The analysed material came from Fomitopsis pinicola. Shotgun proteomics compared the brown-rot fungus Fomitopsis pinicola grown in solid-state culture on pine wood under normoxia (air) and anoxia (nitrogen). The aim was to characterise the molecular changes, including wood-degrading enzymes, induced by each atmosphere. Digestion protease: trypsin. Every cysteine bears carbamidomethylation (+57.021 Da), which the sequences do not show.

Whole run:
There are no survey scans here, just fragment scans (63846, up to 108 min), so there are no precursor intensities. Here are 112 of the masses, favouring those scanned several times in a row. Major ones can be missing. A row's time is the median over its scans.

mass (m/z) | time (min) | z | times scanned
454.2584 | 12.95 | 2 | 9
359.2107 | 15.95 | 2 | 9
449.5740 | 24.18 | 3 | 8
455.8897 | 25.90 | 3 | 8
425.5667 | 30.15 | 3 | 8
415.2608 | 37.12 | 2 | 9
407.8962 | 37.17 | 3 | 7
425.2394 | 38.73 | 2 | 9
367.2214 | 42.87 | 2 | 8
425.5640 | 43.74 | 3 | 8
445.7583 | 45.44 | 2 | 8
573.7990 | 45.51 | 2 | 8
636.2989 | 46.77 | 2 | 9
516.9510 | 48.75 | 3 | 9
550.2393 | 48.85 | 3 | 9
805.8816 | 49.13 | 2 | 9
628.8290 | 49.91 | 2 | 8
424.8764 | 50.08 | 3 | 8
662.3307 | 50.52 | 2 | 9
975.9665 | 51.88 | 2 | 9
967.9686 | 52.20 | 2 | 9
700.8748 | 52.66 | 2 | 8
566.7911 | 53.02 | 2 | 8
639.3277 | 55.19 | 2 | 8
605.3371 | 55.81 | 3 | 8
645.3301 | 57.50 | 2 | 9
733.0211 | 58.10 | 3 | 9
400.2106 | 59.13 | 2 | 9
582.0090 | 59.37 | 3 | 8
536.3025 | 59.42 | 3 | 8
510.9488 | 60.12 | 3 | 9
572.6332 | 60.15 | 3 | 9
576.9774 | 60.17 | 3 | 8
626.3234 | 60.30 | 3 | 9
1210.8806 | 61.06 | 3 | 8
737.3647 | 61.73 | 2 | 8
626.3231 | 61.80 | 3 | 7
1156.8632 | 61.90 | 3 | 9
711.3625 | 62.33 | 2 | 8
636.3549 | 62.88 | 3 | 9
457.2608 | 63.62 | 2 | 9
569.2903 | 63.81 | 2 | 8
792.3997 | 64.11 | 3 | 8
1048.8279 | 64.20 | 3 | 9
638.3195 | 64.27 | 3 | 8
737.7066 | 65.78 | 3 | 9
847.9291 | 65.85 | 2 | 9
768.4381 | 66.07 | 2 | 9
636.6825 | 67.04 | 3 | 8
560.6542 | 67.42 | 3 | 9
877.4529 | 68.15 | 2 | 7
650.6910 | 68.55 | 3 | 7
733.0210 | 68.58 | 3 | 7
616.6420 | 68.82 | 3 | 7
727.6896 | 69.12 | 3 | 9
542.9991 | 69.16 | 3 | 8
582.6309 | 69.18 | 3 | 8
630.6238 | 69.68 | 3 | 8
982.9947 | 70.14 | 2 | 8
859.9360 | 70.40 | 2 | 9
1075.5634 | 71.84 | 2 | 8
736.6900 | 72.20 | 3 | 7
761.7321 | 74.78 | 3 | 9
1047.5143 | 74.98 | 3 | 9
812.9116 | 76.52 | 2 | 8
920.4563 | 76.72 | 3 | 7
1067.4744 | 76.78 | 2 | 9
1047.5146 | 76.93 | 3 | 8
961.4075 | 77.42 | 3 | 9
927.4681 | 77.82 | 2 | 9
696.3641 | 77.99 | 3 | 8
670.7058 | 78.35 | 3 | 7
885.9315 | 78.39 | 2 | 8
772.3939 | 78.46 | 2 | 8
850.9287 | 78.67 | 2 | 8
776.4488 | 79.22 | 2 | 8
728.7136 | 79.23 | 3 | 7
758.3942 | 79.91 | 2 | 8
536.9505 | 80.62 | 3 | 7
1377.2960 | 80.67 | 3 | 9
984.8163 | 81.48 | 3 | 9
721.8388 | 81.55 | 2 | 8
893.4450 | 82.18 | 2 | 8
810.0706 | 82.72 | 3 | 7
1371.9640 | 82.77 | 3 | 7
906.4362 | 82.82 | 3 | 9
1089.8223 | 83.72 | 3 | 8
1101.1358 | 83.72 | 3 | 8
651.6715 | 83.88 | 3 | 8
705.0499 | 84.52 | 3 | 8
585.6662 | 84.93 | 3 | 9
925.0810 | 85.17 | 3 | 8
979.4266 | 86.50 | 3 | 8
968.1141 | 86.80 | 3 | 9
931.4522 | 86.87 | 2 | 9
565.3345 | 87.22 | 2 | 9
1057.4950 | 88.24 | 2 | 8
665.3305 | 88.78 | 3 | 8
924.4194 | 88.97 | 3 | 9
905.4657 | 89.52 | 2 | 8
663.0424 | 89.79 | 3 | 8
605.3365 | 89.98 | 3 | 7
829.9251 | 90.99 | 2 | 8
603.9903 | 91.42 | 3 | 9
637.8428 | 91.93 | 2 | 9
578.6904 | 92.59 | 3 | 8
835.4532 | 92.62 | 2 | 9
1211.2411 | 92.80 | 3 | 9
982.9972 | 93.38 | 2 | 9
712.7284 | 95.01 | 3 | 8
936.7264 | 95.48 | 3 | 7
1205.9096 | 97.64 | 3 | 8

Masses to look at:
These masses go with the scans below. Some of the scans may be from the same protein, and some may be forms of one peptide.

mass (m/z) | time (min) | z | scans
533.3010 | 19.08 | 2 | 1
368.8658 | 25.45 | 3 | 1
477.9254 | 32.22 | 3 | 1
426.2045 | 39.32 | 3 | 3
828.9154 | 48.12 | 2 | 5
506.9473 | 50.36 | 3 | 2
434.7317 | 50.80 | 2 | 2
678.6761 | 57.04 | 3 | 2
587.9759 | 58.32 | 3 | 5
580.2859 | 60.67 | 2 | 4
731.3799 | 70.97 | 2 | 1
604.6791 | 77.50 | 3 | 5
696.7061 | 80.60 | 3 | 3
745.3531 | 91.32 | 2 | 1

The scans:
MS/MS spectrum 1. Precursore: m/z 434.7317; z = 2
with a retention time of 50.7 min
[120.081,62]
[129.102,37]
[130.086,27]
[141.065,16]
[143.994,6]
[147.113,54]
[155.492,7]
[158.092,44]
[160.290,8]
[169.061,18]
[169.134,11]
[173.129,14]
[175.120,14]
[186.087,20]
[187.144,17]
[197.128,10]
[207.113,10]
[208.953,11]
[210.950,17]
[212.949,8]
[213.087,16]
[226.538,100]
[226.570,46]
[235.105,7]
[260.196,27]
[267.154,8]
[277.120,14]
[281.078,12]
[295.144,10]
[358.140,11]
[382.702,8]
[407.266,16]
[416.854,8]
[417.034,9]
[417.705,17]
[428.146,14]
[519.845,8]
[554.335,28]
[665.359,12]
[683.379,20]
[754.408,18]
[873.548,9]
Fragment annotation: 147.113 [y1] | 260.196 [y2] | 407.266 [y3] | 554.335 [y4] | 683.379 [y5] | 754.408 [y6] | 186.087 [b2] | 129.102 [y1-H2O] | 130.086 [y1-NH3] | 665.359 [y5-H2O] | 169.061 [b2-NH3] | 158.092 [a2] | 277.120 [internal-EF] | 295.144 [internal-FF] | 120.081 [immonium F]
Possible identities:
1. NAEFFLK	99%
From: rRNA 2'-O-methyltransferase fibrillarin (FOMPIDRAFT_1168642, S8DS06, Fomitopsis schrenkii)

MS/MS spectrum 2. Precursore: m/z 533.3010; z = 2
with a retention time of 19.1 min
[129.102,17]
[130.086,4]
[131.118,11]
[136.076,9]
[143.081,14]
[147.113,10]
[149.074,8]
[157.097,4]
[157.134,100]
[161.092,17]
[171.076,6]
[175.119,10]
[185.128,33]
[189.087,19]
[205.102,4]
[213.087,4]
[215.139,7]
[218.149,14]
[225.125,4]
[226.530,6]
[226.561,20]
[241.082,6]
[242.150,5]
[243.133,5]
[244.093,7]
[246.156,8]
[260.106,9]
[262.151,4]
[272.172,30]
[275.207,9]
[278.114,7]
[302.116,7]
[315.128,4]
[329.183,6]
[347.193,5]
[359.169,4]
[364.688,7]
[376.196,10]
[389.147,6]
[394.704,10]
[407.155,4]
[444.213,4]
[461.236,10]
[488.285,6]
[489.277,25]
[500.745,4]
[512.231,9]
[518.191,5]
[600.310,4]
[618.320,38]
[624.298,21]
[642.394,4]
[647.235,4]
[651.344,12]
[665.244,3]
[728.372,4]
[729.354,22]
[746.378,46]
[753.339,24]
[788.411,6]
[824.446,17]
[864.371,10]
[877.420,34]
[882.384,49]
Fragment annotation: 147.113 [y1] | 275.207 [y2] | 824.446 [y7] | 242.150 [b2] | 329.183 [b3] | 129.102 [y1-H2O] | 130.086 [y1-NH3] | 225.125 [b2-NH3]
Possible identities:
1. LQSTVFDKK	90%
From: Translationally-controlled tumor protein homolog (FOMPIDRAFT_1022332, S8EHU9, Fomitopsis schrenkii)
Apparently also in the isolation window: STMQELNSR [z=2] - 175.119 [y1] | 189.087 [b2] | 262.151 [y2] | 376.196 [y3] | 489.277 [y4] | 618.320 [y5] | 746.378 [y6] | 877.420 [y7]

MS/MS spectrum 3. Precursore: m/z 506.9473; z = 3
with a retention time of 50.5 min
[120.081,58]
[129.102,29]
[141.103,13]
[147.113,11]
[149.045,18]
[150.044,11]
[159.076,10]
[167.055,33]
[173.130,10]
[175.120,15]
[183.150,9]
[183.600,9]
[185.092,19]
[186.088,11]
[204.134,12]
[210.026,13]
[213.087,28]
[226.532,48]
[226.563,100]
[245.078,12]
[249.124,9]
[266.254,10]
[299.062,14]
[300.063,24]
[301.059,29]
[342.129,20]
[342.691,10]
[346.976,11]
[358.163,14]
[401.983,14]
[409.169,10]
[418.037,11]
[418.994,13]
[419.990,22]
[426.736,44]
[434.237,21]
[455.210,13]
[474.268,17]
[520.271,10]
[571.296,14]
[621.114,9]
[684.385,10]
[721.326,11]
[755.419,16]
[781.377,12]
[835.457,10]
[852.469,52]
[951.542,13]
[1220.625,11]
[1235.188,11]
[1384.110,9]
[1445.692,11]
Fragment annotation: 175.120 [y1] | 434.237 [y4] | 571.296 [y5] | 684.385 [y6] | 342.691 [y6++] | 755.419 [y7] | 852.469 [y8] | 426.736 [y8++] | 951.542 [y9] | 213.087 [b2] | 342.129 [b3] | 455.210 [b4] | 835.457 [b8] | 185.092 [a2] | 358.163 [internal-DEL]
Possible identities:
1. PDELIVPALHGTTR	99%
From: NAD-binding protein (FOMPIDRAFT_117227, S8FC51, Fomitopsis schrenkii)

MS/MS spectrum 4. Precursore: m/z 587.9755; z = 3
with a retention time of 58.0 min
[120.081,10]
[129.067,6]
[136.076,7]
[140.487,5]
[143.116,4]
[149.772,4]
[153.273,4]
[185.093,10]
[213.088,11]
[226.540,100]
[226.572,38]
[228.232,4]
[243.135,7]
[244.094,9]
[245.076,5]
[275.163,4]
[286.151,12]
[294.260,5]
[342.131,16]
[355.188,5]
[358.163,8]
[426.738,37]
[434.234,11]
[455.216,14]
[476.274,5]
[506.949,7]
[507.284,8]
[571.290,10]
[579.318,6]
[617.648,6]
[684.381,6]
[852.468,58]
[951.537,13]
Against scan 3, the neutral mass is about 243.08 Da heavier. The peaks in common include scan 3's y4, y5, y6, y8, y8++ and y9.
Fragment annotation: 434.234 [y4] | 571.290 [y5] | 286.151 [y5++] | 684.381 [y6] | 852.468 [y8] | 426.738 [y8++] | 951.537 [y9] | 476.274 [y9++] | 506.949 [y14+++] | 129.067 [b2] | 244.094 [b3] | 342.131 [internal-PDE] | 358.163 [internal-DEL] | 455.216 [internal-PDEL] | 507.284 [y14+++ M+1]
Possible identities:
1. AGDPDELIVPALHGTTR	90%
From: NAD-binding protein (FOMPIDRAFT_117227, S8FC51, Fomitopsis schrenkii)

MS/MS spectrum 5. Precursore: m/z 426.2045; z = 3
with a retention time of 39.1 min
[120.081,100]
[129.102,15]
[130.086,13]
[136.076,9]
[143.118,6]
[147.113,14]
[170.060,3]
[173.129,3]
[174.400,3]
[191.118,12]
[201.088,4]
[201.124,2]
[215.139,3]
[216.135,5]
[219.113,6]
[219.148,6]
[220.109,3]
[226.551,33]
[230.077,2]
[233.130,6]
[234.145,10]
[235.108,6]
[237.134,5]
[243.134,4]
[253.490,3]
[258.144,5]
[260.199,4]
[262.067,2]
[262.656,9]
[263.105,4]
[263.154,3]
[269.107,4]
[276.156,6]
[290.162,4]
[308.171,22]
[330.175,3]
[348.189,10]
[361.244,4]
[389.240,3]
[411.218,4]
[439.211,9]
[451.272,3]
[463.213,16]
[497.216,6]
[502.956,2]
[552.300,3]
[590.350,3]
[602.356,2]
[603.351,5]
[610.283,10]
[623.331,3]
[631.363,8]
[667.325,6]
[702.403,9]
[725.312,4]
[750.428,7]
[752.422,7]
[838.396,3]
Fragment annotation: 147.113 [y1] | 234.145 [y2] | 348.189 [y3] | 463.213 [y4] | 610.283 [y5] | 725.312 [y6] | 838.396 [y7] | 308.171 [b3] | 439.211 [b4] | 220.109 [b4++] | 552.300 [b5] | 667.325 [b6] | 129.102 [y1-H2O] | 130.086 [y1-NH3] | 216.135 [y2-H2O] | 330.175 [y3-H2O] | 290.162 [b3-H2O] | 143.118 [a2] | 411.218 [a4] | 230.077 [internal-DN] | 235.108 [internal-DF-CO] | 237.134 [internal-VH] | 263.105 [internal-DF] | 269.107 [internal-HM] | 497.216 [internal-HMLD] | 120.081 [immonium F]
Possible identities:
1. AVHMLDFDNSK	99%
From: NAD-binding protein (FOMPIDRAFT_117227, S8FC51, Fomitopsis schrenkii)

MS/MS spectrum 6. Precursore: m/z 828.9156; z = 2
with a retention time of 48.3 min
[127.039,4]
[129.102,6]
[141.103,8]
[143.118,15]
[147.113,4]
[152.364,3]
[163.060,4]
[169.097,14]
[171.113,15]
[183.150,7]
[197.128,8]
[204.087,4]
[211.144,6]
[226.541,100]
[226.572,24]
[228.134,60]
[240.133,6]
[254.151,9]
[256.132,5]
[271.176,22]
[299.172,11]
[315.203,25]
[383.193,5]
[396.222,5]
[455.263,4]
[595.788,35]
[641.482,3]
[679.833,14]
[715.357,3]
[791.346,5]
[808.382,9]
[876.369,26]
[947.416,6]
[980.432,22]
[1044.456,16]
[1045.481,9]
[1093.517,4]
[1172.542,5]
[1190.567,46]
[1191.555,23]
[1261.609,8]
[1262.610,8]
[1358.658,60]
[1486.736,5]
Fragment annotation: 147.113 [y1] | 315.203 [y3] | 808.382 [y7] | 980.432 [y9] | 1093.517 [y10] | 1190.567 [y11] | 595.788 [y11++] | 1261.609 [y12] | 1358.658 [y13] | 679.833 [y13++] | 715.357 [y14++] | 171.113 [b2] | 228.134 [b3] | 299.172 [b4] | 396.222 [b5] | 129.102 [y1-H2O] | 143.118 [a2] | 271.176 [a4] | 141.103 [internal-AP-CO] | 169.097 [internal-AP] | 183.150 [internal-PL-CO] | 211.144 [internal-PL] | 240.133 [internal-APA] | 383.193 [internal-PLGD] | 1262.610 [y12 M+1]
Possible identities:
1. AVGAPAPLGDQSYDPAK	99%
From: NAD-binding protein (FOMPIDRAFT_117227, S8FC51, Fomitopsis schrenkii)

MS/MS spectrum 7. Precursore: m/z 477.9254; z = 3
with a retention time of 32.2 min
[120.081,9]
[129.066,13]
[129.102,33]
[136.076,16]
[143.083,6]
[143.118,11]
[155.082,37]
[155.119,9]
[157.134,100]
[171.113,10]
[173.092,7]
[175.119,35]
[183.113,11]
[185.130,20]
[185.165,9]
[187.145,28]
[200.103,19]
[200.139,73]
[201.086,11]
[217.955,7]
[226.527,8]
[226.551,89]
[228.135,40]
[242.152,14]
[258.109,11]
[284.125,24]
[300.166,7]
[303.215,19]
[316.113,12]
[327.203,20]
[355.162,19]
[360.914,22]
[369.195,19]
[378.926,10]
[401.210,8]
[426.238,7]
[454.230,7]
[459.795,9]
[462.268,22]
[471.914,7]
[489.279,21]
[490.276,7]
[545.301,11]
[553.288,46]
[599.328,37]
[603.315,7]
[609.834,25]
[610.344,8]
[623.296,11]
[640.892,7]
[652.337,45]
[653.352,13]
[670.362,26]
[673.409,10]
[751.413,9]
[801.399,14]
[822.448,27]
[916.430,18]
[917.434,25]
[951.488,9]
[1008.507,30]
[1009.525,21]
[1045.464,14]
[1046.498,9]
Fragment annotation: 175.119 [y1] | 303.215 [y2] | 489.279 [y4] | 652.337 [y5] | 751.413 [y6] | 822.448 [y7] | 951.488 [y8] | 1008.507 [y9] | 553.288 [y10++] | 369.195 [y10+++] | 228.135 [b2] | 327.203 [b3] | 200.139 [a2] | 471.914 [precursor-H2O+++] | 258.109 [internal-GEA] | 284.125 [internal-PGE] | 355.162 [internal-PGEA] | 454.230 [internal-PGEAV] | 136.076 [immonium Y]
Possible identities:
1. NLVPGEAVYGEKR	99%
From: rRNA 2'-O-methyltransferase fibrillarin (FOMPIDRAFT_1168642, S8DS06, Fomitopsis schrenkii)
Apparently also in the isolation window: ALGAAEDMAHSSLR [z=3] - 185.130 [b2] | 242.152 [b3] | 462.268 [y4] | 599.328 [y5] | 670.362 [y6] | 916.430 [y8]

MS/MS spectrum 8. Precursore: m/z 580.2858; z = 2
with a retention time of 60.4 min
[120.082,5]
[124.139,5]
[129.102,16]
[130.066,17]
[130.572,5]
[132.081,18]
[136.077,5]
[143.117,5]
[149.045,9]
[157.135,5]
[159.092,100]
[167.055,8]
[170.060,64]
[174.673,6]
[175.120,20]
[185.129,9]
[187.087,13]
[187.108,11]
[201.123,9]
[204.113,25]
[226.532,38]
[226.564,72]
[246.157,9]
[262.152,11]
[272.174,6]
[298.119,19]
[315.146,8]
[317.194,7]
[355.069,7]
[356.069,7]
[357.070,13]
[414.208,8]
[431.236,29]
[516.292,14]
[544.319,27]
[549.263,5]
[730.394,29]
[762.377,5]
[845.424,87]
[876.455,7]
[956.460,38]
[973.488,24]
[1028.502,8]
Fragment annotation: 175.120 [y1] | 246.157 [y2] | 317.194 [y3] | 431.236 [y4] | 544.319 [y5] | 730.394 [y6] | 845.424 [y7] | 973.488 [y8] | 315.146 [b2] | 414.208 [y4-NH3] | 956.460 [y8-NH3] | 298.119 [b2-NH3] | 159.092 [immonium W]
Possible identities:
1. WQDWINAAR	99%
From: NAD-binding protein (FOMPIDRAFT_117227, S8FC51, Fomitopsis schrenkii)

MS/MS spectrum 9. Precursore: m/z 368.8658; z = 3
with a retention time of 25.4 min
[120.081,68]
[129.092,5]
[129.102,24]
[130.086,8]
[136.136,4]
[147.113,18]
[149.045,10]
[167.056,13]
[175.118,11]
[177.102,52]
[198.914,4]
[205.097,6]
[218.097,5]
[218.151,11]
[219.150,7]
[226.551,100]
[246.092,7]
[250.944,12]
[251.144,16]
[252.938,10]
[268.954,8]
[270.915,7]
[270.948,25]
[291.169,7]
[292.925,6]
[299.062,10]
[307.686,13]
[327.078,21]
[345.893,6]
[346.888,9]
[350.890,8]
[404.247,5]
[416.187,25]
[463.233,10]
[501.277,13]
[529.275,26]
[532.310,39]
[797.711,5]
Fragment annotation: 147.113 [y1] | 218.151 [y2] | 463.233 [y4] | 416.187 [b4] | 529.275 [b5] | 129.102 [y1-H2O] | 130.086 [y1-NH3] | 501.277 [a5]
Possible identities:
1. SGRDLINMAK	95%
From: rRNA 2'-O-methyltransferase fibrillarin (FOMPIDRAFT_1168642, S8DS06, Fomitopsis schrenkii)

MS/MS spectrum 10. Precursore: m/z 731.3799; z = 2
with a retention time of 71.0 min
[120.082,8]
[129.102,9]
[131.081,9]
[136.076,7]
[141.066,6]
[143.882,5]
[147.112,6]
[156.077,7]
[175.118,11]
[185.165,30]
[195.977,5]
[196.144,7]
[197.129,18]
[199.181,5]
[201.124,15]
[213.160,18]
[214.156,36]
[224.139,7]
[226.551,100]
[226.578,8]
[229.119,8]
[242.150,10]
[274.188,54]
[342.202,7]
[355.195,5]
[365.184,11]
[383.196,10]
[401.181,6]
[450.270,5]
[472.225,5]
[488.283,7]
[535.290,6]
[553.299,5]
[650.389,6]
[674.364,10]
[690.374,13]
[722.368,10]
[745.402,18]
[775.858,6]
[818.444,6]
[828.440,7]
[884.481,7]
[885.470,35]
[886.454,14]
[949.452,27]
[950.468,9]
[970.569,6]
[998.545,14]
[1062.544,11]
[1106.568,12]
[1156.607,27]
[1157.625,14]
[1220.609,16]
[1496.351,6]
Fragment annotation: 175.118 [y1] | 274.188 [y2] | 488.283 [y4] | 674.364 [y5] | 745.402 [y6] | 949.452 [y8] | 1062.544 [y9] | 1220.609 [y11] | 242.150 [b2] | 828.440 [y7-CH4SO] | 998.545 [y9-CH4SO] | 1156.607 [y11-CH4SO] | 224.139 [b2-H2O] | 383.196 [b4-NH3] | 553.299 [b6-NH3] | 214.156 [a2] | 722.368 [precursor-H2O++] | 401.181 [internal-WVD]
Possible identities:
1. QLGTLGM(+15.99)AWVDVR	99%
From: NAD-binding protein (FOMPIDRAFT_117227, S8FC51, Fomitopsis schrenkii)

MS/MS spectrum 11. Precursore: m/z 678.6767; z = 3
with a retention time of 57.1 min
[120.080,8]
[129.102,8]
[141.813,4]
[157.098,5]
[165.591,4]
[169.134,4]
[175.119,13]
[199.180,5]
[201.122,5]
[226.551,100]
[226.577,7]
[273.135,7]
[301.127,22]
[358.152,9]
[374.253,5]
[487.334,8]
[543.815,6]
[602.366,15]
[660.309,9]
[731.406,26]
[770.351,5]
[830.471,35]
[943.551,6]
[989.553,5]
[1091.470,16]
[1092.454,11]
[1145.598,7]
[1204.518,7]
Fragment annotation: 175.119 [y1] | 374.253 [y3] | 487.334 [y4] | 602.366 [y5] | 731.406 [y6] | 830.471 [y7] | 943.551 [y8] | 1145.598 [y10] | 301.127 [b2] | 358.152 [b3] | 1091.470 [b10] | 770.351 [b7-H2O] | 273.135 [a2] | 201.122 [internal-IS]
Possible identities:
1. YHGISETTSDIVEDLKAR	99%
From: NAD-binding protein (FOMPIDRAFT_117227, S8FC51, Fomitopsis schrenkii)

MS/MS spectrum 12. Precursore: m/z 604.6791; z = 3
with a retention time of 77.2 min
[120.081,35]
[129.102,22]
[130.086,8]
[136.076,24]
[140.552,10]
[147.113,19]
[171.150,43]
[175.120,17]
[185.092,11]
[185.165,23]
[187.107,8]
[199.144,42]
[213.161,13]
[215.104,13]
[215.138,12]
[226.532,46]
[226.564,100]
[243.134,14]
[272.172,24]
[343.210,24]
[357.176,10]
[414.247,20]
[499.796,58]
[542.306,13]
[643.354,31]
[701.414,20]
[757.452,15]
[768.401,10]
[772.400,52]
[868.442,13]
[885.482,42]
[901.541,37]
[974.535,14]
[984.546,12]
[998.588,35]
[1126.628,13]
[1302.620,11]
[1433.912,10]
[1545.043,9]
Fragment annotation: 175.120 [y1] | 272.172 [y2] | 343.210 [y3] | 414.247 [y4] | 542.306 [y5] | 643.354 [y6] | 772.400 [y7] | 885.482 [y8] | 984.546 [y9] | 1126.628 [y11] | 199.144 [b2] | 757.452 [b8] | 171.150 [a2]
Possible identities:
1. VVITSSVAAVLETQAAPR	99%
From: NAD-binding protein (FOMPIDRAFT_117227, S8FC51, Fomitopsis schrenkii)

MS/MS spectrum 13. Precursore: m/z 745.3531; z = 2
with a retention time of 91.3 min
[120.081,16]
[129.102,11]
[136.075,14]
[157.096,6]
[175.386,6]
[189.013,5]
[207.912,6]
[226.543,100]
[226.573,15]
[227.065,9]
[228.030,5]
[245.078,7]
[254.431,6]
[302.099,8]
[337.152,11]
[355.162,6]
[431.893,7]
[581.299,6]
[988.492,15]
Fragment annotation: 581.299 [y4] | 988.492 [y7] | 245.078 [b2] | 302.099 [b3] | 129.102 [y1-H2O] | 227.065 [b2-H2O] | 120.081 [immonium F] | 136.075 [immonium Y]
Possible identities:
1. EDGVTPYFTFWK	90%
From: Translationally-controlled tumor protein homolog (FOMPIDRAFT_1022332, S8EHU9, Fomitopsis schrenkii)

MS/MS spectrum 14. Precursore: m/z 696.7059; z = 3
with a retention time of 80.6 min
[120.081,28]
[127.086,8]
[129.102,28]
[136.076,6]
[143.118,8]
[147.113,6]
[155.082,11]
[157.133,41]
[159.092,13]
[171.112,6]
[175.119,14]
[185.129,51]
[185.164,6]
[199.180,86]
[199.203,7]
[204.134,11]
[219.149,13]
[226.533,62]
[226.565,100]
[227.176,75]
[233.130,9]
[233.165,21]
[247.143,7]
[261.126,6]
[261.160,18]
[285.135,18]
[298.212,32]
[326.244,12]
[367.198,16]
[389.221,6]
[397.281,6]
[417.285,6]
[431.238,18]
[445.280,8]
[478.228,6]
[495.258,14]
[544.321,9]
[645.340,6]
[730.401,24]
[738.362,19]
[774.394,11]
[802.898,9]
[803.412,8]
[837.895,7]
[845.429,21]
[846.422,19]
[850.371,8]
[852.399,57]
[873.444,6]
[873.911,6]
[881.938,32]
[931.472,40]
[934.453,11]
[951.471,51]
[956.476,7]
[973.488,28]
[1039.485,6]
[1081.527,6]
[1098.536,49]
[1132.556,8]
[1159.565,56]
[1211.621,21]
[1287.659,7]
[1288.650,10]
Compared with scan 8, this peptide measures about 928.54 Da heavier. The peaks in common include that scan's y1, y4, y5, y6, y7 and y8.
Fragment annotation: 175.119 [y1] | 431.238 [y4] | 544.321 [y5] | 730.401 [y6] | 845.429 [y7] | 973.488 [y8] | 1159.565 [y9] | 1287.659 [y10] | 774.394 [y12++] | 802.898 [y13++] | 846.422 [y14++] | 881.938 [y15++] | 931.472 [y16++] | 227.176 [b2] | 326.244 [b3] | 397.281 [b4] | 199.180 [a2] | 389.221 [internal-PYK] | 136.076 [immonium Y] | 159.092 [immonium W]
Possible identities:
1. IIVASGPYKWQDWINAAR	99%
From: NAD-binding protein (FOMPIDRAFT_117227, S8FC51, Fomitopsis schrenkii)

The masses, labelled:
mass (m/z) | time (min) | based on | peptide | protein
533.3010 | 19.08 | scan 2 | LQSTVFDKK | Translationally-controlled tumor protein homolog (S8EHU9)
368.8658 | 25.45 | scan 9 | SGRDLINMAK | rRNA 2'-O-methyltransferase fibrillarin (S8DS06)
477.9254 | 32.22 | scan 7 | NLVPGEAVYGEKR | rRNA 2'-O-methyltransferase fibrillarin (S8DS06)
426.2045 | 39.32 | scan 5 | AVHMLDFDNSK | NAD-binding protein (S8FC51)
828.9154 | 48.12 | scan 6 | AVGAPAPLGDQSYDPAK | NAD-binding protein (S8FC51)
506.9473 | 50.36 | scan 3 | PDELIVPALHGTTR | NAD-binding protein (S8FC51)
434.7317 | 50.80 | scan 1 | NAEFFLK | rRNA 2'-O-methyltransferase fibrillarin (S8DS06)
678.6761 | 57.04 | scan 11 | YHGISETTSDIVEDLKAR | NAD-binding protein (S8FC51)
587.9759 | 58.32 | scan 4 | AGDPDELIVPALHGTTR | NAD-binding protein (S8FC51)
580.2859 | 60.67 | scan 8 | WQDWINAAR | NAD-binding protein (S8FC51)
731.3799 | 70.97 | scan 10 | QLGTLGM(+15.99)AWVDVR | NAD-binding protein (S8FC51)
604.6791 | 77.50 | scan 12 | VVITSSVAAVLETQAAPR | NAD-binding protein (S8FC51)
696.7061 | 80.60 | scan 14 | IIVASGPYKWQDWINAAR | NAD-binding protein (S8FC51)
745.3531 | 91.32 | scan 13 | EDGVTPYFTFWK | Translationally-controlled tumor protein homolog (S8EHU9)

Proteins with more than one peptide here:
- Scans 1, 7 and 9: 3 peptides of rRNA 2'-O-methyltransferase fibrillarin (FOMPIDRAFT_1168642, S8DS06, Fomitopsis schrenkii). These scans cover residues 108-120, 196-205 and 249-255 of its 317 residues.
- Scans 2 and 13: 2 peptides of Translationally-controlled tumor protein homolog (FOMPIDRAFT_1022332, S8EHU9, Fomitopsis schrenkii). These scans cover residues 74-82 and 149-160 of its 168 residues.
- Scans 3, 4, 5, 6, 8, 10, 11, 12 and 14: 9 peptides of NAD-binding protein (FOMPIDRAFT_117227, S8FC51, Fomitopsis schrenkii). These scans cover residues 92-108, 123-140, 236-248, 268-313 and 322-339 of its 342 residues.